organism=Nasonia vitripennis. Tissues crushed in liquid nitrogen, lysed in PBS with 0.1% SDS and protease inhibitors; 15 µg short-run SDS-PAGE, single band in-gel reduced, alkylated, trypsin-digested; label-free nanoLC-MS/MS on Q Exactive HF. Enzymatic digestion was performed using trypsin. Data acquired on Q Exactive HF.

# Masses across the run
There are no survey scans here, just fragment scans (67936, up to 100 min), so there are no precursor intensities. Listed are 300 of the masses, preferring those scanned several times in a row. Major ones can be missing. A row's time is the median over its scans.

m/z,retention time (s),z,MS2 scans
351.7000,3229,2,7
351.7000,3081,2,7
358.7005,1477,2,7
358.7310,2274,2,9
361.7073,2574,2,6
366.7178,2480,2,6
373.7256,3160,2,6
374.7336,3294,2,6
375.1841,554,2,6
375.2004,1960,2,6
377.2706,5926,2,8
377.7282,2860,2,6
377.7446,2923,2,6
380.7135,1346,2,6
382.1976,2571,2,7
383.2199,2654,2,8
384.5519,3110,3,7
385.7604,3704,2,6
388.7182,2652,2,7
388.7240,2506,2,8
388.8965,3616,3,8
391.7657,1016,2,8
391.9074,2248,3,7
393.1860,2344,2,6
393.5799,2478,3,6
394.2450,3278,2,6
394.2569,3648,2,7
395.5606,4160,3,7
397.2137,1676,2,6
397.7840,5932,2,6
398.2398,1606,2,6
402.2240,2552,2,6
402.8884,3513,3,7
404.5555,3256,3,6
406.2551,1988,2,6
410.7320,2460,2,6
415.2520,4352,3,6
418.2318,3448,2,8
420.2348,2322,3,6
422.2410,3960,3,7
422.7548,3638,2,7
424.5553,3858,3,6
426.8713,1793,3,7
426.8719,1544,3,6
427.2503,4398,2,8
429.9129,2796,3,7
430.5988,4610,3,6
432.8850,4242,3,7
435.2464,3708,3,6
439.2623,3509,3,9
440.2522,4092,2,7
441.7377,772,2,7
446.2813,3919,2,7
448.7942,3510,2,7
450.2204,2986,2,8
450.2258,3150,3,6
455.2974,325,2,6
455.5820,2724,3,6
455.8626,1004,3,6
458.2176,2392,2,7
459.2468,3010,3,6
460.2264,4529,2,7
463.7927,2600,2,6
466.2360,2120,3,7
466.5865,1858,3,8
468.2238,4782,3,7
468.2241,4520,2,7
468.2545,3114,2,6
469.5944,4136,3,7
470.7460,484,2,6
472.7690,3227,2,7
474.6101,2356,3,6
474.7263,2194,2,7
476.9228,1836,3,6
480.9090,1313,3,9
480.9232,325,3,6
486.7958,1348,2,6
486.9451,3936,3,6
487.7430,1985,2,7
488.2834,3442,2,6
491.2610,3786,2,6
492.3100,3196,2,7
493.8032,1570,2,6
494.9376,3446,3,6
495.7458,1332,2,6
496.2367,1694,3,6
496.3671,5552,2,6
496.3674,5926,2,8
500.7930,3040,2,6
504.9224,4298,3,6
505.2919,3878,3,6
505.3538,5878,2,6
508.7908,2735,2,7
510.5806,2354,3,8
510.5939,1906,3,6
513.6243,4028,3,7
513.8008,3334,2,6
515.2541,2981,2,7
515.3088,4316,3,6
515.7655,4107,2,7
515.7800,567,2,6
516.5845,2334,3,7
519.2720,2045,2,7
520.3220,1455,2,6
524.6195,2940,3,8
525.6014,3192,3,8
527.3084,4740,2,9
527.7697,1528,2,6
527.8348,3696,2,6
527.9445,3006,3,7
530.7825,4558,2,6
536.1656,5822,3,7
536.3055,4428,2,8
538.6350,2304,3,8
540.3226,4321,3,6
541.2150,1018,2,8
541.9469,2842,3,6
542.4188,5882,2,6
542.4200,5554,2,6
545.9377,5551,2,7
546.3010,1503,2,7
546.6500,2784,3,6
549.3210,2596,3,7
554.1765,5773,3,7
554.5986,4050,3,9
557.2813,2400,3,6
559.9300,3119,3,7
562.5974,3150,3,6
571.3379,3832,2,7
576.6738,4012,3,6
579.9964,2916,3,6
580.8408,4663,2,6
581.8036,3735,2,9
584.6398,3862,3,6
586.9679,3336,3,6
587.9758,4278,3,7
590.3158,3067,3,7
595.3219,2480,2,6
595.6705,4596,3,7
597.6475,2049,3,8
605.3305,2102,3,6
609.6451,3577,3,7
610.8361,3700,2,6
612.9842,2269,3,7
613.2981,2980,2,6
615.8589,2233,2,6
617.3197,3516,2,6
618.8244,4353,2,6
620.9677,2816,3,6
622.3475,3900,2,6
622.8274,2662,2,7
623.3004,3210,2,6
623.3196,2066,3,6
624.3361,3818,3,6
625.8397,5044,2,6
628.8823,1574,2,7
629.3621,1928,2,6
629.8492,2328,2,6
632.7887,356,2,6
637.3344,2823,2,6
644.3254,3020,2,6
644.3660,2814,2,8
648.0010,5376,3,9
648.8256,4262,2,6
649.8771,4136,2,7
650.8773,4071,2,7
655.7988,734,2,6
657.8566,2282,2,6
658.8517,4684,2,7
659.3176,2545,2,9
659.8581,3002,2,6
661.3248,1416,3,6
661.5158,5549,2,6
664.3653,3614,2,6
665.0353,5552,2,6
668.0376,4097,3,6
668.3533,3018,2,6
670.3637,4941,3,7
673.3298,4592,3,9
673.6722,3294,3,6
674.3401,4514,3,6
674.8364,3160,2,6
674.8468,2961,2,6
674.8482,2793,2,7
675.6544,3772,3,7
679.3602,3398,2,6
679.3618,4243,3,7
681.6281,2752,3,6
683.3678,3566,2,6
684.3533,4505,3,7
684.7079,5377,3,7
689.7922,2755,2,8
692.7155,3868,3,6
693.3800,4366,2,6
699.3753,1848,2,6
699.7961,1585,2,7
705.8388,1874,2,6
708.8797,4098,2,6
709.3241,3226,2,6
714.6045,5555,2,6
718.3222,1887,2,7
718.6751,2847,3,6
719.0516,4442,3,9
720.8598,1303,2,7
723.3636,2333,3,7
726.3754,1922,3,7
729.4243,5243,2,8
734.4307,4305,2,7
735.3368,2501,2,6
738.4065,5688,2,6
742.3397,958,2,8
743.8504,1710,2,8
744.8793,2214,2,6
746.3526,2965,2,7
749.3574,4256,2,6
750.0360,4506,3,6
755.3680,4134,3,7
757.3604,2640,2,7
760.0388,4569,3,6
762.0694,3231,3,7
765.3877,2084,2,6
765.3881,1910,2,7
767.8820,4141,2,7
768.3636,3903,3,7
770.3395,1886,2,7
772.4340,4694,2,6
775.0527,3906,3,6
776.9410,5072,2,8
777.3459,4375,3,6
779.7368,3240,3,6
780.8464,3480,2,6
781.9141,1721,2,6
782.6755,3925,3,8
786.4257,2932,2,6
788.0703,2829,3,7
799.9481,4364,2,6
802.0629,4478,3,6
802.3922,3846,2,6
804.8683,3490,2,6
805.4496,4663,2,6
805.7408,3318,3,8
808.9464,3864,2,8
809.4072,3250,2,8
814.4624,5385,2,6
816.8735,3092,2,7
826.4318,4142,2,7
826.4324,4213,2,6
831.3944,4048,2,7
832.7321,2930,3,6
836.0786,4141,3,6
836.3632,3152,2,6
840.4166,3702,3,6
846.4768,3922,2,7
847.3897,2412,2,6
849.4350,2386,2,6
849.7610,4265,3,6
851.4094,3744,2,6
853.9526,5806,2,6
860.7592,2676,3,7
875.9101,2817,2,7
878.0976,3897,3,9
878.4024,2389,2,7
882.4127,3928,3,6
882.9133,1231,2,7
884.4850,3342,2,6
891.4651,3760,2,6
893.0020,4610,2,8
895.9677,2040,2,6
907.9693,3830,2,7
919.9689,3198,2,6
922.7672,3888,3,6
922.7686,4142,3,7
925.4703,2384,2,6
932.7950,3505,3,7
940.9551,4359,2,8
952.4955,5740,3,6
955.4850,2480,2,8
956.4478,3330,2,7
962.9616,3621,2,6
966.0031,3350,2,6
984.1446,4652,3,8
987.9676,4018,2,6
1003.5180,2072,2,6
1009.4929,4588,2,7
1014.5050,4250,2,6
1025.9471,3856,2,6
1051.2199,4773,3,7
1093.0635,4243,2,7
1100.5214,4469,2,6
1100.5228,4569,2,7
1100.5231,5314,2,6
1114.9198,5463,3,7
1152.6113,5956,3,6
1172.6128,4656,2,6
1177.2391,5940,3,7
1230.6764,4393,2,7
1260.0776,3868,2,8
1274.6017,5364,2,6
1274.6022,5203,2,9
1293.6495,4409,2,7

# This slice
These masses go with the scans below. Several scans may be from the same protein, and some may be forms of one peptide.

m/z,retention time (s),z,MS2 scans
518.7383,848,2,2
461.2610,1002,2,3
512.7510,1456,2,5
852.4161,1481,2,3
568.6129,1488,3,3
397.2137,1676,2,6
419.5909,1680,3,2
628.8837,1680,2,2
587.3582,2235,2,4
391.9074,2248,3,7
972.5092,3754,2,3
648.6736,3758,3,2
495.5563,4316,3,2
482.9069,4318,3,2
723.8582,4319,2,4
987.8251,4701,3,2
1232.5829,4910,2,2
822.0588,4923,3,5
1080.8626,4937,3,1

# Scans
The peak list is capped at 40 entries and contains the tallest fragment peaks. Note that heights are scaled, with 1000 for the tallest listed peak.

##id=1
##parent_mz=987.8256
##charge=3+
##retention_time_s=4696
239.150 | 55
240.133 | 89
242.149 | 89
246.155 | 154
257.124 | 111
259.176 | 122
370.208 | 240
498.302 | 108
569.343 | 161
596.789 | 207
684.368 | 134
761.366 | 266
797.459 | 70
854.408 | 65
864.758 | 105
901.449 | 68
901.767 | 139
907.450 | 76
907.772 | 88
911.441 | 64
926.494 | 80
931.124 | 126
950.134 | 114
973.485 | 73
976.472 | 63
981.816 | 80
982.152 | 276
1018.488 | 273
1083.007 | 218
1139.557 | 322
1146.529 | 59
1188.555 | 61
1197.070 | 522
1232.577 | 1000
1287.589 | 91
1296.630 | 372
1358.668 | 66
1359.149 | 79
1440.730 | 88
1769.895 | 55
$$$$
Proposed sequence: LGAQKADLESQLADITDRFQQEEEAR (prob. 90%)
Fragment matches: 242.149 [b3], 246.155 [y2], 257.124 [int QQ], 370.208 [b4], 498.302 [b5], 569.343 [b6], 596.789 [y9^2+], 684.368 [b7], 761.366 [y12^2+], 797.459 [b8], 854.408 [y14^2+], 926.494 [b9], 931.124 [y24^3+], 950.134 [y25^3+], 981.816 [p-18^3+], 982.152 [p-17^3+], 1018.488 [y17^2+], 1083.007 [y18^2+], 1139.557 [y19^2+], 1188.555 [y20-17^2+], 1197.070 [y20^2+], 1232.577 [y21^2+], 1296.630 [y22^2+], 1358.668 [b24^2+], 1440.730 [b14], 1769.895 [b17]

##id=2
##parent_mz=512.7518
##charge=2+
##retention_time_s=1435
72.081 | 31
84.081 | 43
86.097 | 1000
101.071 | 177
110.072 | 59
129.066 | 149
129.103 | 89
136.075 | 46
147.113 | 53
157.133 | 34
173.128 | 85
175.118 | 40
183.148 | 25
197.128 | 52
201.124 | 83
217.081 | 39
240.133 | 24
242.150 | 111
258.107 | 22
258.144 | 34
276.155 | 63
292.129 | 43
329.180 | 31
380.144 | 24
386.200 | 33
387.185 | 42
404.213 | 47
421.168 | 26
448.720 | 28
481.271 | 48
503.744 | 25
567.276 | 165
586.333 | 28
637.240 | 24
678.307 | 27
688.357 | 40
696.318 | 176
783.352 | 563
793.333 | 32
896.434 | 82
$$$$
Proposed sequence: GALSEYQEK (prob. 99%)
Fragment matches: 84.081 [immonium K-17], 86.097 [immonium L/I], 101.071 [a2], 129.066 [b2], 129.103 [y1-18], 136.075 [immonium Y], 147.113 [y1], 173.128 [int LS-28], 201.124 [int LS], 217.081 [int SE], 242.150 [b3], 258.107 [int QE], 258.144 [y2-18], 276.155 [y2], 292.129 [int YQ], 329.180 [b4], 380.144 [int SEY], 386.200 [y3-18], 387.185 [y3-17], 404.213 [y3], 421.168 [int EYQ], 448.720 [y7^2+], 503.744 [p-18^2+], 567.276 [y4], 678.307 [y5-18], 696.318 [y5], 783.352 [y6], 896.434 [y7]

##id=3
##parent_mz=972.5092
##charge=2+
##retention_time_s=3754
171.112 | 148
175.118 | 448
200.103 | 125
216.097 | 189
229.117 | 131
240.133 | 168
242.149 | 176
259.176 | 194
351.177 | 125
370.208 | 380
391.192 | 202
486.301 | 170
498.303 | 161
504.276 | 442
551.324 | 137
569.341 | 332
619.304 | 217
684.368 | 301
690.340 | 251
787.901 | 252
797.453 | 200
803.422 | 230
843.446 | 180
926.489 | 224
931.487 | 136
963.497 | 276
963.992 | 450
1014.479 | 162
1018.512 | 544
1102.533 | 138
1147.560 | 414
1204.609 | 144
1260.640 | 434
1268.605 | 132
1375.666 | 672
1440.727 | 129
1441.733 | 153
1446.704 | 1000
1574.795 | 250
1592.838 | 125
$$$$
Compared with scan 1, the neutral mass is about 1017.45 Da lighter. Recurring here: that scan's b3, b4, b5, b6, b7, b8, b9 and b14. Moved by the same mass, divided by the ion's charge: scan 1's y22^2+ to 787.901 (y14^2+ here).
Proposed sequence: LGAQKADLESQLADITDR (prob. 99%)
Fragment matches: 171.112 [b2], 175.118 [y1], 200.103 [int AQ], 216.097 [int SQ], 229.117 [int DL], 242.149 [b3], 370.208 [b4], 391.192 [y3], 498.303 [b5], 504.276 [y4], 551.324 [b6-18], 569.341 [b6], 619.304 [y5], 684.368 [b7], 690.340 [y6], 787.901 [y14^2+], 797.453 [b8], 803.422 [y7], 926.489 [b9], 931.487 [y8], 963.497 [p-18^2+], 963.992 [p-17^2+], 1018.512 [y9], 1147.560 [y10], 1260.640 [y11], 1375.666 [y12], 1440.727 [b14], 1441.733 [b14 iso1], 1446.704 [y13], 1574.795 [y14]

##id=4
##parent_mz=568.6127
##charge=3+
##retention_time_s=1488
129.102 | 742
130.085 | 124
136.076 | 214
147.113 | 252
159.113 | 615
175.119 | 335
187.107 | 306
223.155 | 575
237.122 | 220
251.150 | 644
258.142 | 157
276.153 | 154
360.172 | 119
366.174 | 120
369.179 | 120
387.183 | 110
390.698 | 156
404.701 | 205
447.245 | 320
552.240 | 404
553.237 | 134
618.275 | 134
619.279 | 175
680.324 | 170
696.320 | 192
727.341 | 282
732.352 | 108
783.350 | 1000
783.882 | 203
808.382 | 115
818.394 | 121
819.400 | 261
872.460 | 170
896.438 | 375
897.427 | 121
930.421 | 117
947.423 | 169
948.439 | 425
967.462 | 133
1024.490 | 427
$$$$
Compared with scan 2, the neutral mass is about 679.33 Da heavier. Shared peaks include that scan's y1, y2, y5, y6 and y7. Shifted by that mass: scan 2's b2 to 808.382 (b8 here).
Proposed sequence: HLDGEKGALSEYQEK (prob. 99%)
Fragment matches: 129.102 [y1-18], 130.085 [y1-17], 136.076 [immonium Y], 147.113 [y1], 223.155 [a2], 251.150 [b2], 258.142 [y2-18], 276.153 [y2], 360.172 [b7-18^2+], 366.174 [b3], 369.179 [b7^2+], 387.183 [y3-17], 404.701 [b8^2+], 552.240 [b5], 680.324 [b6], 696.320 [y5], 727.341 [y13^2+], 783.350 [y6], 783.882 [y14^2+], 808.382 [b8], 896.438 [y7], 967.462 [y8], 1024.490 [y9]

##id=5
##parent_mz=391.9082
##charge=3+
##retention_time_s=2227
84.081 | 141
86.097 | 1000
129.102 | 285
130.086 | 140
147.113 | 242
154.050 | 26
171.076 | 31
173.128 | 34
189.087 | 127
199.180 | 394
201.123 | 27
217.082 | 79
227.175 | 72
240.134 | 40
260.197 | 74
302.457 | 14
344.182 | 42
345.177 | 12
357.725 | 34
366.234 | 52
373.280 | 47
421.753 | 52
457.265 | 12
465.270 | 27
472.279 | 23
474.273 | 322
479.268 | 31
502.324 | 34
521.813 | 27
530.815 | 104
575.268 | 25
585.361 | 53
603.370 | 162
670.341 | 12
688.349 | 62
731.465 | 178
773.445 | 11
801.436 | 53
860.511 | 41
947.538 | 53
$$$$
Proposed sequence: LLSEKTELLK (prob. 99%)
Fragment matches: 84.081 [immonium K-17], 86.097 [immonium L/I], 129.102 [y1-18], 130.086 [y1-17], 147.113 [y1], 173.128 [int LS-28], 189.087 [int SE-28], 199.180 [a2], 201.123 [int LS], 217.082 [int SE], 227.175 [b2], 260.197 [y2], 344.182 [int TEL], 345.177 [int SEK], 357.725 [y6-17^2+], 366.234 [y6^2+], 373.280 [y3], 421.753 [y7-18^2+], 457.265 [int TELL], 465.270 [y8-18^2+], 472.279 [int KTEL], 474.273 [y8^2+], 502.324 [y4], 521.813 [y9-18^2+], 530.815 [y9^2+], 585.361 [y5-18], 603.370 [y5], 731.465 [y6], 801.436 [b7], 860.511 [y7], 947.538 [y8]

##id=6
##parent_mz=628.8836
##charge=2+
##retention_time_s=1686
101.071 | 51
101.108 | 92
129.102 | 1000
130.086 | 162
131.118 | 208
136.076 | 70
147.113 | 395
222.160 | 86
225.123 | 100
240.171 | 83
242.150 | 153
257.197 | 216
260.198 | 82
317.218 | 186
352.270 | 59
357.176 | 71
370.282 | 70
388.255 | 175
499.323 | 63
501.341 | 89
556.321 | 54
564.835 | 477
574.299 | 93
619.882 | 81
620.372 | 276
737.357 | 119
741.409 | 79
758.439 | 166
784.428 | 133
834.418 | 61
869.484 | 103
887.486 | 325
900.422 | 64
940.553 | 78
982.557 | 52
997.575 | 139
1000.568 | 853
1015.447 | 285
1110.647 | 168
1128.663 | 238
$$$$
Proposed sequence: KKLEQEIAGLK (prob. 99%)
Fragment matches: 101.071 [immonium Q], 101.108 [a1], 129.102 [y1-18], 130.086 [y1-17], 147.113 [y1], 240.171 [b2-17], 257.197 [b2], 260.198 [y2], 317.218 [y3], 352.270 [b3-18], 370.282 [b3], 388.255 [y4], 499.323 [b4], 501.341 [y5], 556.321 [y10-17^2+], 564.835 [y10^2+], 619.882 [p-18^2+], 620.372 [p-17^2+], 741.409 [y7-17], 758.439 [y7], 887.486 [y8], 940.553 [b8], 982.557 [y9-18], 997.575 [b9], 1000.568 [y9], 1110.647 [b10], 1128.663 [y10]
Probable co-eluting peptide: LQDYYNANGAK, 2+, precursor 628.80. Ions: 242.150 [b2], 357.176 [b3], 574.299 [y6], 737.357 [y7], 900.422 [y8], 1015.447 [y9]

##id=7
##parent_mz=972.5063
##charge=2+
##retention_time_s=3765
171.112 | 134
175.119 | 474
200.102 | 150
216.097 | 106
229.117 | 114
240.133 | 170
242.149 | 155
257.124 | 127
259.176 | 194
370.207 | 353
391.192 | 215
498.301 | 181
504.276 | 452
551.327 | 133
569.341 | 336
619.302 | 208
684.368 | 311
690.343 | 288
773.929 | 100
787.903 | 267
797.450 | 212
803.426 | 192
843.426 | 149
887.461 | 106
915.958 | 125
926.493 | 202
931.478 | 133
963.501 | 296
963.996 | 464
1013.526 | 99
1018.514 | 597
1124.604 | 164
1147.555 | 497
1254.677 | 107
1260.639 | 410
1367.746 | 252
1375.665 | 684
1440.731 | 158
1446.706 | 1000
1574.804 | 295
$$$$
The same precursor as scan 3 and at about the same time. Recurring here: that scan's y8, y9, y10, y11, y12, y13, y14 and y14^2+.
Proposed sequence: LGAQKADLESQLADITDR (prob. 99%)
Fragment matches: 171.112 [b2], 175.119 [y1], 200.102 [int AQ], 216.097 [int SQ], 229.117 [int DL], 242.149 [b3], 257.124 [int GAQ], 370.207 [b4], 391.192 [y3], 498.301 [b5], 504.276 [y4], 551.327 [b6-18], 569.341 [b6], 619.302 [y5], 684.368 [b7], 690.343 [y6], 787.903 [y14^2+], 797.450 [b8], 803.426 [y7], 843.426 [y15-17^2+], 887.461 [y16^2+], 915.958 [y17^2+], 926.493 [b9], 931.478 [y8], 963.501 [p-18^2+], 963.996 [p-17^2+], 1013.526 [b10], 1018.514 [y9], 1147.555 [y10], 1254.677 [b12], 1260.639 [y11], 1375.665 [y12], 1440.731 [b14], 1446.706 [y13], 1574.804 [y14]

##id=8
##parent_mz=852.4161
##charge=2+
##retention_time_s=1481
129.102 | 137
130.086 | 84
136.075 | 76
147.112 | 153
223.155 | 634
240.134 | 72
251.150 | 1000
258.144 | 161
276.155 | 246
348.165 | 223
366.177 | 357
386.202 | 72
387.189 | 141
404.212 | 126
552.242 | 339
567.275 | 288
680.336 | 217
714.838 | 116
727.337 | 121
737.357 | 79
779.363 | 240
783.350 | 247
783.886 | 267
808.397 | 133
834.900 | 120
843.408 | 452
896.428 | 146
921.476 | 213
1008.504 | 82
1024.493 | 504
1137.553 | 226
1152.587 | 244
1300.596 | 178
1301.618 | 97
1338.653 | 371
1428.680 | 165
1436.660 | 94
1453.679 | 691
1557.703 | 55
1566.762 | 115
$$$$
The same neutral mass as scan 4, in a different charge state and at about the same time. Shared peaks include scan 4's b8, y1, y2, y6, y7, y9, y13^2+ and y14^2+.
Proposed sequence: HLDGEKGALSEYQEK (prob. 99%)
Fragment matches: 129.102 [y1-18], 130.086 [y1-17], 136.075 [immonium Y], 147.112 [y1], 223.155 [a2], 251.150 [b2], 258.144 [y2-18], 276.155 [y2], 348.165 [b3-18], 366.177 [b3], 386.202 [y3-18], 387.189 [y3-17], 404.212 [y3], 552.242 [b5], 567.275 [y4], 680.336 [b6], 714.838 [b13^2+], 727.337 [y13^2+], 737.357 [b7], 779.363 [b14^2+], 783.350 [y6], 783.886 [y14^2+], 808.397 [b8], 843.408 [p-18^2+], 896.428 [y7], 921.476 [b9], 1008.504 [b10], 1024.493 [y9], 1137.553 [b11], 1152.587 [y10], 1338.653 [y12], 1428.680 [b13], 1436.660 [y13-17], 1453.679 [y13], 1557.703 [b14], 1566.762 [y14]

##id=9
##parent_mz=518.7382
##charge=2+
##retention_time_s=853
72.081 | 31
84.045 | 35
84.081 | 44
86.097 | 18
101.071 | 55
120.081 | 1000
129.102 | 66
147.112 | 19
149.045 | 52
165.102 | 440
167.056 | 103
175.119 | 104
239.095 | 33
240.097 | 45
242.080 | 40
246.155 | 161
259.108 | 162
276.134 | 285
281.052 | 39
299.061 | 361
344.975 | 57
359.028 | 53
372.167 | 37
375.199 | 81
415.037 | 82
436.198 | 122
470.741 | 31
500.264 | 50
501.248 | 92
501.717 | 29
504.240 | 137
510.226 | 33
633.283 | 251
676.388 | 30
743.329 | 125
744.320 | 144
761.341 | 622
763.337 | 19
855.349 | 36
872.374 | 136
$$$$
Proposed sequence: FQQEEEAR (prob. 99%)
Fragment matches: 84.045 [immonium E-18], 101.071 [immonium Q], 120.081 [immonium F], 175.119 [y1], 246.155 [y2], 259.108 [b2-17], 276.134 [b2], 372.167 [y6-18^2+], 375.199 [y3], 436.198 [y7-18^2+], 504.240 [y4], 510.226 [p-17^2+], 633.283 [y5], 743.329 [y6-18], 744.320 [y6-17], 761.341 [y6], 872.374 [y7-17]

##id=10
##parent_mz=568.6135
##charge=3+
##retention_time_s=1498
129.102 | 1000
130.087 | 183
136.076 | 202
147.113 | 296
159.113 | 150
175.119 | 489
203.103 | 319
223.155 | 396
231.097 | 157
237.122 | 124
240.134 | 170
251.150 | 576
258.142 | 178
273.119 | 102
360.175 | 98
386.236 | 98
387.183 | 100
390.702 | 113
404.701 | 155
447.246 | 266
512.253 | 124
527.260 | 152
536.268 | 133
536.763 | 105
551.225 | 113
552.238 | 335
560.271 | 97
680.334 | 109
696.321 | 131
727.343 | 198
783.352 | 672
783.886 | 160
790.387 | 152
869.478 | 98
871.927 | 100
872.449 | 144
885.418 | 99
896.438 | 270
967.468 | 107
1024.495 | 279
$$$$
The same neutral mass as scan 8, in a different charge state and at about the same time. The peaks in common include scan 8's b5, b6, y1, y6, y7, y9, y13^2+ and y14^2+.
Proposed sequence: HLDGEKGALSEYQEK (prob. 99%)
Fragment matches: 129.102 [y1-18], 130.087 [y1-17], 136.076 [immonium Y], 147.113 [y1], 223.155 [a2], 251.150 [b2], 258.142 [y2-18], 360.175 [b7-18^2+], 387.183 [y3-17], 404.701 [b8^2+], 552.238 [b5], 560.271 [b11-18^2+], 680.334 [b6], 696.321 [y5], 727.343 [y13^2+], 783.352 [y6], 783.886 [y14^2+], 790.387 [b8-18], 896.438 [y7], 967.468 [y8], 1024.495 [y9]

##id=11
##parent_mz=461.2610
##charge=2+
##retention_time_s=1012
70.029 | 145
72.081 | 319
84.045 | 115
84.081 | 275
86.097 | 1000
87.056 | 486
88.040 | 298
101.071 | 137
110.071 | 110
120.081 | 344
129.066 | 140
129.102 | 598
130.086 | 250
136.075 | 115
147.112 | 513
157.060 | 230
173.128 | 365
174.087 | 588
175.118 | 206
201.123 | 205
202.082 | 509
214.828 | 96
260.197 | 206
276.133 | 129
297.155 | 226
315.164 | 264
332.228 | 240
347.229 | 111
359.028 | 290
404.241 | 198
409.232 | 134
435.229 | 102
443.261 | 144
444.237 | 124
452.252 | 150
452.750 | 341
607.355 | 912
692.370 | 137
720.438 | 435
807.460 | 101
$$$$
Proposed sequence: NSLFQGKK (prob. 99%)
Fragment matches: 84.045 [immonium Q-17], 84.081 [immonium K-17], 86.097 [immonium L/I], 87.056 [a1], 101.071 [immonium Q], 120.081 [immonium F], 129.102 [y1-18], 130.086 [y1-17], 147.112 [y1], 173.128 [int SL-28], 174.087 [a2], 201.123 [int SL], 202.082 [b2], 276.133 [int FQ], 297.155 [b3-18], 315.164 [b3], 332.228 [y3], 404.241 [y7^2+], 443.261 [y4-17], 452.252 [p-18^2+], 452.750 [p-17^2+], 607.355 [y5], 720.438 [y6]

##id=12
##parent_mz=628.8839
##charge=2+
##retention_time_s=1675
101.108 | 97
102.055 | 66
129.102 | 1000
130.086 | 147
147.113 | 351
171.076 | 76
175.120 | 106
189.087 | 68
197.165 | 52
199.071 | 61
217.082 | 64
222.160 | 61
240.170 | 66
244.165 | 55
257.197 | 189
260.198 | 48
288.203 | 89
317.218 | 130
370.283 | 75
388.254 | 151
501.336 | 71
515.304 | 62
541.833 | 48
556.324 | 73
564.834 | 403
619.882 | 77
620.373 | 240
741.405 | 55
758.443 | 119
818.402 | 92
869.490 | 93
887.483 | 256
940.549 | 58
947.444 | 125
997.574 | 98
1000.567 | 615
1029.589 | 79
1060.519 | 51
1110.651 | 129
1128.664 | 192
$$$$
Same precursor as scan 6 and at about the same time. Recurring here: that scan's y3, y4, y5, y7, y8, y9, y10 and y10^2+.
Proposed sequence: KKLEQEIAGLK (prob. 99%)
Fragment matches: 101.108 [a1], 102.055 [immonium E], 129.102 [y1-18], 130.086 [y1-17], 147.113 [y1], 240.170 [b2-17], 257.197 [b2], 260.198 [y2], 317.218 [y3], 370.283 [b3], 388.254 [y4], 501.336 [y5], 556.324 [y10-17^2+], 564.834 [y10^2+], 619.882 [p-18^2+], 620.373 [p-17^2+], 741.405 [y7-17], 758.443 [y7], 887.483 [y8], 940.549 [b8], 997.574 [b9], 1000.567 [y9], 1110.651 [b10], 1128.664 [y10]

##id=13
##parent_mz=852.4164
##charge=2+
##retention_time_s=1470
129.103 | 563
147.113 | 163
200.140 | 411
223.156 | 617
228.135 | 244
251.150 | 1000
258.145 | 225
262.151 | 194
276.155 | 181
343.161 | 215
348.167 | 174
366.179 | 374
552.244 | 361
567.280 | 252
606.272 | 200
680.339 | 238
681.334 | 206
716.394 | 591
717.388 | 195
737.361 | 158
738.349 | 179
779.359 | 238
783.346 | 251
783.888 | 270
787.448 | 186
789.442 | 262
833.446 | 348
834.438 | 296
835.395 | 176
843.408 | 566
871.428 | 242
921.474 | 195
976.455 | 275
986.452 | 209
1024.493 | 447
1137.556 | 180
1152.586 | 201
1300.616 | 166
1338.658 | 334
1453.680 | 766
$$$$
Same neutral mass as scan 10, at another charge and at about the same time. Shared peaks include that scan's b2, b5, b6, y1, y6, y9 and y14^2+.
Proposed sequence: HLDGEKGALSEYQEK (prob. 99%)
Fragment matches: 129.103 [y1-18], 147.113 [y1], 223.156 [a2], 251.150 [b2], 258.145 [y2-18], 276.155 [y2], 348.167 [b3-18], 366.179 [b3], 552.244 [b5], 567.280 [y4], 680.339 [b6], 737.361 [b7], 779.359 [b14^2+], 783.346 [y6], 783.888 [y14^2+], 843.408 [p-18^2+], 921.474 [b9], 1024.493 [y9], 1137.556 [b11], 1152.586 [y10], 1300.616 [b12], 1338.658 [y12], 1453.680 [y13]
Probable co-eluting peptide: NIDFQVDHKSENEK, 2+, precursor 851.90. Ions: 228.135 [b2], 343.161 [b3], 606.272 [y5], 871.428 [y7], 986.452 [y8]

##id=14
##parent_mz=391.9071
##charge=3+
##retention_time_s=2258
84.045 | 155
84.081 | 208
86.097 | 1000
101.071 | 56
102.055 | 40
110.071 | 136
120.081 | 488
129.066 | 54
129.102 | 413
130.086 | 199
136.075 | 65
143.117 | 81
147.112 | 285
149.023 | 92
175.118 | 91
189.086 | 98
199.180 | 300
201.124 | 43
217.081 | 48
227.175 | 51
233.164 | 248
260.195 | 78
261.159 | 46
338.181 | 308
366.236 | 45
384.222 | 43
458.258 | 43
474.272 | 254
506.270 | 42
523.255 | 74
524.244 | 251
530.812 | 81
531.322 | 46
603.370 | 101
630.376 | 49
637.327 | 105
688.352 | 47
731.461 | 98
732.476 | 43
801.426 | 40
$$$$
Same precursor as scan 5. Recurring here: scan 5's b7, y1, y2, y5, y6, y6^2+, y8^2+ and y9^2+.
Proposed sequence: LLSEKTELLK (prob. 99%)
Fragment matches: 84.045 [immonium E-18], 84.081 [immonium K-17], 86.097 [immonium L/I], 102.055 [immonium E], 129.102 [y1-18], 130.086 [y1-17], 147.112 [y1], 189.086 [int SE-28], 199.180 [a2], 201.124 [int LS], 217.081 [int SE], 227.175 [b2], 260.195 [y2], 366.236 [y6^2+], 458.258 [int LSEK], 474.272 [y8^2+], 530.812 [y9^2+], 603.370 [y5], 731.461 [y6], 801.426 [b7]

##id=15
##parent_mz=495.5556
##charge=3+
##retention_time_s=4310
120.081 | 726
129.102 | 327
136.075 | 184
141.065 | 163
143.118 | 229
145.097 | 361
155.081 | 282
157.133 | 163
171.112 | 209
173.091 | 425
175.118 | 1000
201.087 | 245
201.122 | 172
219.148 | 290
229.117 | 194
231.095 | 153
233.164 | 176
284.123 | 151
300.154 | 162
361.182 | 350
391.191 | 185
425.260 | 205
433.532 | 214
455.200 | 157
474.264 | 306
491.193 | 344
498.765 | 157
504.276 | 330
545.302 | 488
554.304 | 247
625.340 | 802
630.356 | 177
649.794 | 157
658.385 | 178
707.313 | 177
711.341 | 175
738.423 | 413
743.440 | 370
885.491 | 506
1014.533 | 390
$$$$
Relative to scan 7, the neutral mass is about 459.35 Da lighter. The peaks in common include that scan's y1, y3 and y4.
Proposed sequence: ADLESQLADITDR, carrying a calcium ion in place of two protons (+37.947 Da) at an undetermined site (prob. 90%)
Fragment matches: 175.118 [y1], 300.154 [b3], 391.191 [y3], 433.532 [y11^3+], 504.276 [y4], 649.794 [y11^2+], 707.313 [y12^2+]

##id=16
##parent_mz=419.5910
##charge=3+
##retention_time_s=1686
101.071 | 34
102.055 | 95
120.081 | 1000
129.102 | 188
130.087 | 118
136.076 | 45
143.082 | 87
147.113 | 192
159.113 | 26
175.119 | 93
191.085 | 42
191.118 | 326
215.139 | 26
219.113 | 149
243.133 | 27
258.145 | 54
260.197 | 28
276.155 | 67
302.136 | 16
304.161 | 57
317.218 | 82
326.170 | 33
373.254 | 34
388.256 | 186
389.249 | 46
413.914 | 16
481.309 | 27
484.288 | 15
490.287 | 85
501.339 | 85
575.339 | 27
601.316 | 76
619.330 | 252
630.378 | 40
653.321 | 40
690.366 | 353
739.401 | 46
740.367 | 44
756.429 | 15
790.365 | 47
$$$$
Same neutral mass as scan 6, at another charge and at about the same time. Shared peaks include scan 6's y1, y2, y3, y4 and y5.
Proposed sequence: KKLEQEIAGLK (prob. 99%)
Fragment matches: 101.071 [immonium Q], 102.055 [immonium E], 129.102 [b2^2+], 130.087 [y1-17], 147.113 [y1], 159.113 [y3^2+], 260.197 [y2], 317.218 [y3], 388.256 [y4], 413.914 [p-17^3+], 481.309 [b4-18], 490.287 [b9-18^2+], 501.339 [y5], 630.378 [y6], 739.401 [b6-17], 756.429 [b6]

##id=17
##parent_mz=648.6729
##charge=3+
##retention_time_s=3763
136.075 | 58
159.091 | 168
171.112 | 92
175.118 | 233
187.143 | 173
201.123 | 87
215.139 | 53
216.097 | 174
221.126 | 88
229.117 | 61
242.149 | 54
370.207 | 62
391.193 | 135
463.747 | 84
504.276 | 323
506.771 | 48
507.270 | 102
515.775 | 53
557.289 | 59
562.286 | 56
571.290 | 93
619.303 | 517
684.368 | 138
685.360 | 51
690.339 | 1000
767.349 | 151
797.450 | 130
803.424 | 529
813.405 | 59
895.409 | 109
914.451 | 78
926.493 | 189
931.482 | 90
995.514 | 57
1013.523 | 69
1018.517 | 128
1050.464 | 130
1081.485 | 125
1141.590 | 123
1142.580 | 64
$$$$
The same neutral mass as scan 7, at another charge and at about the same time. Recurring here: that scan's y1, y3, y4, y5, y6, y7, y8 and y9.
Proposed sequence: LGAQKADLESQLADITDR (prob. 99%)
Fragment matches: 171.112 [b2], 175.118 [y1], 187.143 [int IT-28], 201.123 [int DL-28], 215.139 [int IT], 216.097 [int SQ], 229.117 [int DL], 242.149 [b3], 370.207 [b4], 391.193 [y3], 463.747 [b9^2+], 504.276 [y4], 507.270 [b10^2+], 562.286 [b11-18^2+], 571.290 [b11^2+], 619.303 [y5], 684.368 [b7], 690.339 [y6], 797.450 [b8], 803.424 [y7], 914.451 [y8-17], 926.493 [b9], 931.482 [y8], 995.514 [b10-18], 1013.523 [b10], 1018.517 [y9], 1141.590 [b11]

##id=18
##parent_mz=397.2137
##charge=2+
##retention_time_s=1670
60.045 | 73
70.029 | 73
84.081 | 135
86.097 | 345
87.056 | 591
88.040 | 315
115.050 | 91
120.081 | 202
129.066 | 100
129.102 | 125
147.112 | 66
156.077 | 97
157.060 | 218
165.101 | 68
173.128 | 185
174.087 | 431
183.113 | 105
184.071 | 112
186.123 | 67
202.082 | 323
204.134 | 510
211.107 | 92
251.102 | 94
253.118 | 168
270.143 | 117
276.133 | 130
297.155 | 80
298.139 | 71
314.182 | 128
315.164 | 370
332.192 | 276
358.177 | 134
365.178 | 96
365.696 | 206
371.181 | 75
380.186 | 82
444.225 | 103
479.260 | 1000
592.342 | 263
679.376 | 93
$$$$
Against scan 11, this peptide measures about 128.09 Da lighter. The peaks in common include scan 11's b2, b3 and y1. Moved by the same mass: that scan's y3 to 204.134 (y2 here), y5 to 479.260 (y4 here), y6 to 592.342 (y5 here).
Proposed sequence: NSLFQGK (prob. 99%)
Fragment matches: 60.045 [immonium S], 84.081 [immonium K-17], 86.097 [immonium L/I], 87.056 [a1], 120.081 [immonium F], 129.102 [y1-18], 147.112 [y1], 174.087 [a2], 184.071 [b2-18], 186.123 [y2-18], 202.082 [b2], 204.134 [y2], 276.133 [int FQ], 297.155 [b3-18], 298.139 [b3-17], 314.182 [y3-18], 315.164 [b3], 332.192 [y3], 444.225 [b4-18], 479.260 [y4], 592.342 [y5], 679.376 [y6]

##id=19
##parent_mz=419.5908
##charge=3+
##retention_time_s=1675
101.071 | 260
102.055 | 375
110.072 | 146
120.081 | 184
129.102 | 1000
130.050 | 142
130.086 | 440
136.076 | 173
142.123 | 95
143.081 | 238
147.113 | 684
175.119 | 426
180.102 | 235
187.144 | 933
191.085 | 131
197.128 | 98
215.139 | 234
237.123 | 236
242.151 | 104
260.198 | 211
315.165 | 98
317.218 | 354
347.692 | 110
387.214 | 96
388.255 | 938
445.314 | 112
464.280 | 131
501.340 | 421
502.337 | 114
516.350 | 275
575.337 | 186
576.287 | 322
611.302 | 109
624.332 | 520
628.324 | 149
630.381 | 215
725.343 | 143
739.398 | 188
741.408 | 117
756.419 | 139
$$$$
The same precursor as scan 16 and at about the same time. Shared peaks include scan 16's b2^2+, b6, y1, y2, y3, y4, y5 and y6.
Proposed sequence: KKLEQEIAGLK (prob. 99%)
Fragment matches: 101.071 [immonium Q], 102.055 [immonium E], 129.102 [b2^2+], 130.086 [y1-17], 147.113 [y1], 242.151 [int IAG], 260.198 [y2], 317.218 [y3], 388.255 [y4], 501.340 [y5], 630.381 [y6], 739.398 [b6-17], 741.408 [y7-17], 756.419 [b6]

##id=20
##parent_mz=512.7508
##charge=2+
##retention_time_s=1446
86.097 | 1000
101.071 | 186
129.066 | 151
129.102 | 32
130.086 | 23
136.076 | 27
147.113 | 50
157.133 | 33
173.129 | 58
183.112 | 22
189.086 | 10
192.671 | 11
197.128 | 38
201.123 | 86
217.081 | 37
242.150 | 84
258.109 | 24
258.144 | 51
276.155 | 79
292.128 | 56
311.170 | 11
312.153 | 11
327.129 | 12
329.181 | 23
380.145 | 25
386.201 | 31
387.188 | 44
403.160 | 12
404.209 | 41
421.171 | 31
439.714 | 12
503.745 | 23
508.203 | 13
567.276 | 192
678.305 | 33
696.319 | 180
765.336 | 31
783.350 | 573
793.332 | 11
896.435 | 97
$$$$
Same precursor as scan 2 and at about the same time. Shared peaks include scan 2's b4, y1, y2, y3, y4, y5, y6 and y7.
Proposed sequence: GALSEYQEK (prob. 99%)
Fragment matches: 86.097 [immonium L/I], 101.071 [a2], 129.066 [b2], 129.102 [y1-18], 130.086 [y1-17], 136.076 [immonium Y], 147.113 [y1], 173.129 [int LS-28], 183.112 [int LS-18], 189.086 [int SE-28], 201.123 [int LS], 217.081 [int SE], 242.150 [b3], 258.109 [int QE], 258.144 [y2-18], 276.155 [y2], 292.128 [int YQ], 311.170 [b4-18], 329.181 [b4], 380.145 [int SEY], 386.201 [y3-18], 387.188 [y3-17], 403.160 [int EYQ-18], 404.209 [y3], 421.171 [int EYQ], 439.714 [y7-18^2+], 503.745 [p-18^2+], 508.203 [int SEYQ], 567.276 [y4], 678.305 [y5-18], 696.319 [y5], 765.336 [y6-18], 783.350 [y6], 896.435 [y7]

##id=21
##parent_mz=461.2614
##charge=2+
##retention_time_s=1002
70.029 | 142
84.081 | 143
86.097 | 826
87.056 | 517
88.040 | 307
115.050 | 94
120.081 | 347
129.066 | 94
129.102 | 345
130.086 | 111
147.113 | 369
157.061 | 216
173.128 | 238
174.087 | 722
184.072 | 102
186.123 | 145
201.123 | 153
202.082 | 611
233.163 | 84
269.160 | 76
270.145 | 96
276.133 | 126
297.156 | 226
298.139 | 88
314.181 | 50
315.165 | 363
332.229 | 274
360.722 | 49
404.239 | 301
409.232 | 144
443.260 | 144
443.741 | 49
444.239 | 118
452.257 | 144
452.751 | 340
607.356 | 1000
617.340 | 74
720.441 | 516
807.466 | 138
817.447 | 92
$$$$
Same precursor as scan 11 and at about the same time. Shared peaks include scan 11's b2, b3, y1, y3, y5, y6 and y7^2+.
Proposed sequence: NSLFQGKK (prob. 99%)
Fragment matches: 84.081 [immonium K-17], 86.097 [immonium L/I], 87.056 [a1], 120.081 [immonium F], 129.102 [y1-18], 130.086 [y1-17], 147.113 [y1], 173.128 [int SL-28], 174.087 [a2], 184.072 [b2-18], 186.123 [int GK], 201.123 [int SL], 202.082 [b2], 276.133 [int FQ], 297.156 [b3-18], 298.139 [b3-17], 314.181 [int QGK], 315.165 [b3], 332.229 [y3], 360.722 [y6^2+], 404.239 [y7^2+], 443.260 [y4-17], 452.257 [p-18^2+], 452.751 [p-17^2+], 607.356 [y5], 720.441 [y6], 807.466 [y7]

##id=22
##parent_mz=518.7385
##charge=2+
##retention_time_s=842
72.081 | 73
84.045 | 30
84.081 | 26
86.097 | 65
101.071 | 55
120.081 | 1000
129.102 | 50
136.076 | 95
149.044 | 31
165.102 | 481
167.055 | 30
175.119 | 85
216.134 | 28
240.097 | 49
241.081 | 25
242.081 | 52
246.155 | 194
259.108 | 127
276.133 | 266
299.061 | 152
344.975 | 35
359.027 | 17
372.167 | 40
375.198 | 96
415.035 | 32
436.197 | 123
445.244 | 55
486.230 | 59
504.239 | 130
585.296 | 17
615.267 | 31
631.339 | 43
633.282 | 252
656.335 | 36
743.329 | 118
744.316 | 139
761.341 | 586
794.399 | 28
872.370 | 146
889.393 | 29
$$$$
The same precursor as scan 9 and at about the same time. The peaks in common include scan 9's b2, y1, y2, y3, y4, y5 and y6.
Proposed sequence: FQQEEEAR (prob. 99%)
Fragment matches: 84.045 [immonium E-18], 101.071 [immonium Q], 120.081 [immonium F], 175.119 [y1], 246.155 [y2], 259.108 [b2-17], 276.133 [b2], 372.167 [y6-18^2+], 375.198 [y3], 436.197 [y7-18^2+], 486.230 [y4-18], 504.239 [y4], 615.267 [y5-18], 633.282 [y5], 743.329 [y6-18], 744.316 [y6-17], 761.341 [y6], 872.370 [y7-17], 889.393 [y7]

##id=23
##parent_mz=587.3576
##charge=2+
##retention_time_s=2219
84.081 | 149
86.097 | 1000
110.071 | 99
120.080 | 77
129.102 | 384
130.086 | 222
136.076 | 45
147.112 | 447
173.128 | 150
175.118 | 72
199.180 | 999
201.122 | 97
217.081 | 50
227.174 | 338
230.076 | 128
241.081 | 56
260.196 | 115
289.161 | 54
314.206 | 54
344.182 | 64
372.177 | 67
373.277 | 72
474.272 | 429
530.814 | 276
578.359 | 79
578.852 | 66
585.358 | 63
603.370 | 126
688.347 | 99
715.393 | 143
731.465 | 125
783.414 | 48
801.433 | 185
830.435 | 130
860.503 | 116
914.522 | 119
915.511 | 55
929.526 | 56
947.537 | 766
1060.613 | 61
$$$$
The same neutral mass as scan 14, at another charge. Shared peaks include that scan's b2, b7, y1, y2, y5, y6, y8^2+ and y9^2+.
Proposed sequence: LLSEKTELLK (prob. 99%)
Fragment matches: 84.081 [immonium K-17], 86.097 [immonium L/I], 129.102 [y1-18], 130.086 [y1-17], 147.112 [y1], 173.128 [int LS-28], 199.180 [a2], 201.122 [int LS], 217.081 [int SE], 227.174 [b2], 260.196 [y2], 314.206 [b3], 344.182 [int TEL], 373.277 [y3], 474.272 [y8^2+], 530.814 [y9^2+], 585.358 [y5-18], 603.370 [y5], 731.465 [y6], 783.414 [b7-18], 801.433 [b7], 860.503 [y7], 914.522 [b8], 929.526 [y8-18], 947.537 [y8], 1060.613 [y9]

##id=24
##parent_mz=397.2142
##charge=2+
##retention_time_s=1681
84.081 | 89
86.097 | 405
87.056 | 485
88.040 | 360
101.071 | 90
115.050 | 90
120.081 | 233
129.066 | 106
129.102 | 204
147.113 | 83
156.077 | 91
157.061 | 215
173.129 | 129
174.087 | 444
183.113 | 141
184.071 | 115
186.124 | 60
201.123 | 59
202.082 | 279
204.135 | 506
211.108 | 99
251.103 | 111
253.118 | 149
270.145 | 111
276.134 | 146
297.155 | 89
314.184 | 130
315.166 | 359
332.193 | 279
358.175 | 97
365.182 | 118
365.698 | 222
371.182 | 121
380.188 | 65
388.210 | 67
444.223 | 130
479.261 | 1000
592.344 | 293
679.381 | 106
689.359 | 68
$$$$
The same precursor as scan 18 and at about the same time. Recurring here: that scan's b2, b3, y1, y2, y3, y4, y5 and y6.
Proposed sequence: NSLFQGK (prob. 99%)
Fragment matches: 84.081 [immonium K-17], 86.097 [immonium L/I], 87.056 [a1], 101.071 [immonium Q], 120.081 [immonium F], 129.102 [y1-18], 147.113 [y1], 173.129 [int SL-28], 174.087 [a2], 183.113 [int SL-18], 184.071 [b2-18], 186.124 [y2-18], 201.123 [int SL], 202.082 [b2], 204.135 [y2], 276.134 [int FQ], 297.155 [b3-18], 314.184 [y3-18], 315.166 [b3], 332.193 [y3], 388.210 [p-18^2+], 444.223 [b4-18], 479.261 [y4], 592.344 [y5], 679.381 [y6]

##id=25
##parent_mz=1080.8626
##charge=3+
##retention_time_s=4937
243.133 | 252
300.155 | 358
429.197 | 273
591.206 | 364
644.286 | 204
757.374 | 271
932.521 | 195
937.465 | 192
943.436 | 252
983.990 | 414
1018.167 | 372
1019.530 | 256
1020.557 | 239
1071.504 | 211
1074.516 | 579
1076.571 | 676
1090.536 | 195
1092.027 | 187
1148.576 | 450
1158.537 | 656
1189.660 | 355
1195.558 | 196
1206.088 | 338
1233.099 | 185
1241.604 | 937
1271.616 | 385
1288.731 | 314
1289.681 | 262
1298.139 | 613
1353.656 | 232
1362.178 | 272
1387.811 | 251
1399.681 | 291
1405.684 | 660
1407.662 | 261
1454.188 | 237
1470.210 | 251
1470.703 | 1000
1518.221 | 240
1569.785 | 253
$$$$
Proposed sequence: ADLESQLADITDRFQQEEEARNSLFQGK via the M+2 peak (prob. 90%)
Fragment matches: 243.133 [int LE], 300.155 [b3], 429.197 [b4], 644.286 [b6], 757.374 [b7], 943.436 [b9], 983.990 [y16^2+], 1018.167 [y26^3+], 1020.557 [y9], 1074.516 [p-17^3+], 1092.027 [y18^2+], 1148.576 [y19^2+], 1206.088 [y20^2+], 1233.099 [y21-17^2+], 1241.604 [y21^2+], 1298.139 [y22^2+], 1353.656 [y23-17^2+], 1362.178 [y23^2+], 1405.684 [y24^2+], 1454.188 [b25^2+], 1470.210 [y25^2+], 1470.703 [y25^2+ iso1], 1518.221 [b26^2+]

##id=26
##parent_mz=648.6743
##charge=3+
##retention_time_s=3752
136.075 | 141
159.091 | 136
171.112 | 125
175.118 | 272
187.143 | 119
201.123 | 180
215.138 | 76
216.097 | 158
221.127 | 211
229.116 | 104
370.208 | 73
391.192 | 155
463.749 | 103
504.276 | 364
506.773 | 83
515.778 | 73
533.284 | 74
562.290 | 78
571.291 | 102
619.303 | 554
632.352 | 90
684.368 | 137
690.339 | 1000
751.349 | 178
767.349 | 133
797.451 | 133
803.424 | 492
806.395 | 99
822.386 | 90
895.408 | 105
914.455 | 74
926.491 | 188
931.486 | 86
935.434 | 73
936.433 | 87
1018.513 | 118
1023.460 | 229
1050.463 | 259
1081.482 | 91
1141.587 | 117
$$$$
Same neutral mass as scan 3, in a different charge state and at about the same time. Recurring here: scan 3's y1, y3, y4, y5, y6, y7, y8 and y9.
Proposed sequence: LGAQKADLESQLADITDR (prob. 99%)
Fragment matches: 171.112 [b2], 175.118 [y1], 187.143 [int IT-28], 201.123 [int DL-28], 215.138 [int IT], 216.097 [int SQ], 229.116 [int DL], 370.208 [b4], 391.192 [y3], 463.749 [b9^2+], 504.276 [y4], 562.290 [b11-18^2+], 571.291 [b11^2+], 619.303 [y5], 684.368 [b7], 690.339 [y6], 797.451 [b8], 803.424 [y7], 914.455 [y8-17], 926.491 [b9], 931.486 [y8], 1018.513 [y9], 1141.587 [b11]

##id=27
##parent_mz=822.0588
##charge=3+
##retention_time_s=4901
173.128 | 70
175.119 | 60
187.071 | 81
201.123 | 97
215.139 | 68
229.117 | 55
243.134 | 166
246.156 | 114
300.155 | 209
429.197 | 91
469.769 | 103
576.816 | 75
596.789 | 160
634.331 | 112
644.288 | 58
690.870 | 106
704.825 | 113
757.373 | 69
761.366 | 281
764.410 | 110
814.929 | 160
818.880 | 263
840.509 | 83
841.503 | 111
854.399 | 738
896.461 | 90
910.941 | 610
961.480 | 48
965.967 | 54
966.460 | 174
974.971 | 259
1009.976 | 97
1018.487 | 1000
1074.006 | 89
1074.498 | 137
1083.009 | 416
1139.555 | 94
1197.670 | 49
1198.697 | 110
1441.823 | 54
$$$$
Compared with scan 1, the neutral mass is about 497.30 Da lighter. Recurring here: scan 1's y2, y9^2+, y12^2+, y14^2+, y17^2+, y18^2+ and y19^2+. Shifted by that mass: scan 1's b7 to 187.071 (b2 here), b8 to 300.155 (b3 here), b9 to 429.197 (b4 here).
Proposed sequence: ADLESQLADITDRFQQEEEAR (prob. 99%)
Fragment matches: 175.119 [y1], 187.071 [b2], 201.123 [int DL-28], 215.139 [int IT], 229.117 [int DL], 243.134 [int LE], 246.156 [y2], 300.155 [b3], 429.197 [b4], 596.789 [y9^2+], 644.288 [b6], 704.825 [y11^2+], 757.373 [b7], 761.366 [y12^2+], 818.880 [y13^2+], 854.399 [y14^2+], 910.941 [y15^2+], 965.967 [y16-18^2+], 966.460 [y16-17^2+], 974.971 [y16^2+], 1009.976 [y17-17^2+], 1018.487 [y17^2+], 1074.006 [y18-18^2+], 1074.498 [y18-17^2+], 1083.009 [y18^2+], 1139.555 [y19^2+]

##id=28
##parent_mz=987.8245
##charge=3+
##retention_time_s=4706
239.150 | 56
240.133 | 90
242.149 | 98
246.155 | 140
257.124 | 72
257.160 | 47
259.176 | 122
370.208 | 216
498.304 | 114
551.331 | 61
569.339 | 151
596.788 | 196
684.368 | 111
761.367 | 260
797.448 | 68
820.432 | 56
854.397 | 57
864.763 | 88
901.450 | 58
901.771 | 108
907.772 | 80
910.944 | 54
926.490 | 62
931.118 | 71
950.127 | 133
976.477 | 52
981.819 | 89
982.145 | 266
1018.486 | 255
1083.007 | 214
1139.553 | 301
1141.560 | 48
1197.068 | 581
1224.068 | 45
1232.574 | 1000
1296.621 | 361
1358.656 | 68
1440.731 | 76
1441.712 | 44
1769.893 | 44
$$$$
Same precursor as scan 1 and at about the same time. Shared peaks include that scan's y17^2+, y18^2+, y19^2+, y20^2+, y21^2+, y22^2+, y24^3+ and y25^3+.
Proposed sequence: LGAQKADLESQLADITDRFQQEEEAR (prob. 90%)
Fragment matches: 242.149 [b3], 246.155 [y2], 257.124 [int QQ], 257.160 [int QK], 370.208 [b4], 498.304 [b5], 551.331 [b6-18], 569.339 [b6], 596.788 [y9^2+], 684.368 [b7], 761.367 [y12^2+], 797.448 [b8], 854.397 [y14^2+], 910.944 [y15^2+], 926.490 [b9], 931.118 [y24^3+], 950.127 [y25^3+], 981.819 [p-18^3+], 982.145 [p-17^3+], 1018.486 [y17^2+], 1083.007 [y18^2+], 1139.553 [y19^2+], 1197.068 [y20^2+], 1224.068 [y21-17^2+], 1232.574 [y21^2+], 1296.621 [y22^2+], 1358.656 [b24^2+], 1440.731 [b14], 1769.893 [b17]

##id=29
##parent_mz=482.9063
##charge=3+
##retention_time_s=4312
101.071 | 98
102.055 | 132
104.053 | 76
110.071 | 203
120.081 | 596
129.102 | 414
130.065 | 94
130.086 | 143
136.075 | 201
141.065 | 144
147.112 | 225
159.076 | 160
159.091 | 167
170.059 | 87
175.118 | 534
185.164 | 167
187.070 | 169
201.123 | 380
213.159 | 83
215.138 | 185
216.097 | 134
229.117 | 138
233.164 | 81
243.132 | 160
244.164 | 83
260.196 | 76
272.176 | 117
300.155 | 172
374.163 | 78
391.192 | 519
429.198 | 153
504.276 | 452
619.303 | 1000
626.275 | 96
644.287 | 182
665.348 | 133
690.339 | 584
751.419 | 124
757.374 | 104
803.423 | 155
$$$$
Against scan 15, the neutral mass is about 37.95 Da lighter. The peaks in common include scan 15's b3, y1, y3 and y4.
Proposed sequence: ADLESQLADITDR (prob. 99%)
Fragment matches: 101.071 [immonium Q], 102.055 [immonium E], 159.076 [a2], 175.118 [y1], 187.070 [b2], 201.123 [int DL-28], 215.138 [int IT], 216.097 [int SQ], 229.117 [int DL], 243.132 [int LE], 300.155 [b3], 374.163 [y3-17], 391.192 [y3], 429.198 [b4], 504.276 [y4], 619.303 [y5], 626.275 [b6-18], 644.287 [b6], 690.339 [y6], 757.374 [b7], 803.423 [y7]

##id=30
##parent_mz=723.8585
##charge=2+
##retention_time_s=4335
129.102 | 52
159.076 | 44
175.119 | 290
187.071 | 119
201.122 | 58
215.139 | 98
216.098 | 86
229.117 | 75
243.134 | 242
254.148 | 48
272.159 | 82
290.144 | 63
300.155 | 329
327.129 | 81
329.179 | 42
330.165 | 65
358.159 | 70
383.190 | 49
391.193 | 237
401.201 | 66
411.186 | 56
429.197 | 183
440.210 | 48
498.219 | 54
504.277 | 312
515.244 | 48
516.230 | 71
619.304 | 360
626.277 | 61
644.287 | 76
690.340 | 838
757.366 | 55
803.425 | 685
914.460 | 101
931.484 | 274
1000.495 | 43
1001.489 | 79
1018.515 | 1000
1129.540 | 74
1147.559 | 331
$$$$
The same neutral mass as scan 29, at another charge and at about the same time. Shared peaks include scan 29's b6, b7, y1, y3, y4, y5, y6 and y7.
Proposed sequence: ADLESQLADITDR (prob. 99%)
Fragment matches: 159.076 [a2], 175.119 [y1], 187.071 [b2], 201.122 [int DL-28], 215.139 [int IT], 216.098 [int SQ], 229.117 [int DL], 243.134 [int LE], 272.159 [a3], 290.144 [y2], 300.155 [b3], 329.179 [int SQL], 330.165 [int LES], 358.159 [int DLE], 391.193 [y3], 401.201 [a4], 411.186 [b4-18], 429.197 [b4], 498.219 [b5-18], 504.277 [y4], 516.230 [b5], 619.304 [y5], 626.277 [b6-18], 644.287 [b6], 690.340 [y6], 757.366 [b7], 803.425 [y7], 914.460 [y8-17], 931.484 [y8], 1001.489 [y9-17], 1018.515 [y9], 1129.540 [y10-18], 1147.559 [y10]

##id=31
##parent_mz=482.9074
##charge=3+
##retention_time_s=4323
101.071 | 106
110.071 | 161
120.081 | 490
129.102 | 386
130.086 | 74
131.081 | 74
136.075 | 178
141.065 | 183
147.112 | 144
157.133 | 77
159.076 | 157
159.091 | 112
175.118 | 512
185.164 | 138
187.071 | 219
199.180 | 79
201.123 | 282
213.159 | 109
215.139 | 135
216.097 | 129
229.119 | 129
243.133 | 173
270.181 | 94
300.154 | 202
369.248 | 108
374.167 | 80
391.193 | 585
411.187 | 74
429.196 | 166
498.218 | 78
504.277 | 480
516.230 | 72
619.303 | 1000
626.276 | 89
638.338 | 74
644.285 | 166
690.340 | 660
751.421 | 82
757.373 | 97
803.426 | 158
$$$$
Same neutral mass as scan 30, in a different charge state and at about the same time. Recurring here: scan 30's b6, b7, y1, y3, y4, y5, y6 and y7.
Proposed sequence: ADLESQLADITDR (prob. 99%)
Fragment matches: 101.071 [immonium Q], 159.076 [a2], 175.118 [y1], 187.071 [b2], 201.123 [int DL-28], 215.139 [int IT], 216.097 [int SQ], 229.119 [int DL], 243.133 [int LE], 300.154 [b3], 374.167 [y3-17], 391.193 [y3], 411.187 [b4-18], 429.196 [b4], 498.218 [b5-18], 504.277 [y4], 516.230 [b5], 619.303 [y5], 626.276 [b6-18], 644.285 [b6], 690.340 [y6], 757.373 [b7], 803.426 [y7]

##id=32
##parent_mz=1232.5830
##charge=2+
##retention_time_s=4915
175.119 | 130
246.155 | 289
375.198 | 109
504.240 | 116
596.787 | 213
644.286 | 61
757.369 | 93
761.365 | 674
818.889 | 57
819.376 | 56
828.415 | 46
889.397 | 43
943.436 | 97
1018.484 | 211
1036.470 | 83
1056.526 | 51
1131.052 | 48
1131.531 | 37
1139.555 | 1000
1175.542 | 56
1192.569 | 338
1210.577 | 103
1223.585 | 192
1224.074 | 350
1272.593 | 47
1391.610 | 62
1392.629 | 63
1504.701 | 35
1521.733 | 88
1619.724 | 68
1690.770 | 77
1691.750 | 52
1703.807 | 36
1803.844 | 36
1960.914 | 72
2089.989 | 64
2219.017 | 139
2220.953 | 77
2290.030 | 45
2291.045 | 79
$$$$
Same neutral mass as scan 27, in a different charge state and at about the same time. The peaks in common include scan 27's b6, b7, y1, y2, y12^2+, y13^2+, y17^2+ and y19^2+.
Proposed sequence: ADLESQLADITDRFQQEEEAR (prob. 99%)
Fragment matches: 175.119 [y1], 246.155 [y2], 375.198 [y3], 504.240 [y4], 644.286 [b6], 757.369 [b7], 761.365 [y12^2+], 818.889 [y13^2+], 828.415 [b8], 889.397 [y7], 943.436 [b9], 1018.484 [y17^2+], 1036.470 [y8], 1056.526 [b10], 1131.052 [y19-17^2+], 1139.555 [y19^2+], 1175.542 [y9-17], 1192.569 [y9], 1223.585 [p-18^2+], 1224.074 [p-17^2+], 1272.593 [b12], 1391.610 [y11-17], 1504.701 [y12-17], 1521.733 [y12], 1619.724 [y13-17], 1690.770 [y14-17], 1703.807 [b15], 1803.844 [y15-17], 1960.914 [b17], 2089.989 [b18], 2219.017 [b19], 2290.030 [b20], 2291.045 [b20 iso1]

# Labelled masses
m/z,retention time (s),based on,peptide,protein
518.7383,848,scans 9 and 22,FQQEEEAR,"Myosin heavy chain, muscle (A0A7M7QTN5)"
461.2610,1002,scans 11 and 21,NSLFQGKK,"Myosin heavy chain, muscle (A0A7M7QTN5)"
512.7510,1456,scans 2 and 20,GALSEYQEK,"Myosin heavy chain, muscle (A0A7M7QTN5)"
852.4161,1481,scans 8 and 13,HLDGEKGALSEYQEK,"Myosin heavy chain, muscle (A0A7M7QTN5)"
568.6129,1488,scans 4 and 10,HLDGEKGALSEYQEK,"Myosin heavy chain, muscle (A0A7M7QTN5)"
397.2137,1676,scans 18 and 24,NSLFQGK,"Myosin heavy chain, muscle (A0A7M7QTN5)"
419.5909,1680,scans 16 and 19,KKLEQEIAGLK,"Myosin heavy chain, muscle (A0A7M7QTN5)"
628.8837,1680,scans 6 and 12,KKLEQEIAGLK,"Myosin heavy chain, muscle (A0A7M7QTN5)"
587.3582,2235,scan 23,LLSEKTELLK,"Myosin heavy chain, muscle (A0A7M7QTN5)"
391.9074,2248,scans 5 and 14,LLSEKTELLK,"Myosin heavy chain, muscle (A0A7M7QTN5)"
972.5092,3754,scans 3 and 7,LGAQKADLESQLADITDR,"Myosin heavy chain, muscle (A0A7M7QTN5)"
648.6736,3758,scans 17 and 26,LGAQKADLESQLADITDR,"Myosin heavy chain, muscle (A0A7M7QTN5)"
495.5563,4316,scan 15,"ADLESQLADITDR plus a calcium ion in place of two protons (+37.947 Da), site not determined","Myosin heavy chain, muscle (A0A7M7QTN5)"
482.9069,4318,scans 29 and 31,ADLESQLADITDR,"Myosin heavy chain, muscle (A0A7M7QTN5)"
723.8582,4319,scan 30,ADLESQLADITDR,"Myosin heavy chain, muscle (A0A7M7QTN5)"
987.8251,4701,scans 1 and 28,LGAQKADLESQLADITDRFQQEEEAR,"Myosin heavy chain, muscle (A0A7M7QTN5)"
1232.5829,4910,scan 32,ADLESQLADITDRFQQEEEAR,"Myosin heavy chain, muscle (A0A7M7QTN5)"
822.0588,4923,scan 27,ADLESQLADITDRFQQEEEAR,"Myosin heavy chain, muscle (A0A7M7QTN5)"
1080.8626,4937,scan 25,ADLESQLADITDRFQQEEEARNSLFQGK via the M+2 peak,"Myosin heavy chain, muscle (A0A7M7QTN5)"

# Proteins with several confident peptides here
- Scans 1, 2, 3, 4, 5, 6, 7, 8, 9, 10, 11, 12, 13, 14, 15, 16, 17, 18, 19, 20, 21, 22, 23, 24, 25, 26, 27, 28, 29, 30, 31 and 32: 12 peptides of Myosin heavy chain, muscle (A0A7M7QTN5). These scans cover residues 882-906 and 910-953 of its 1965 residues.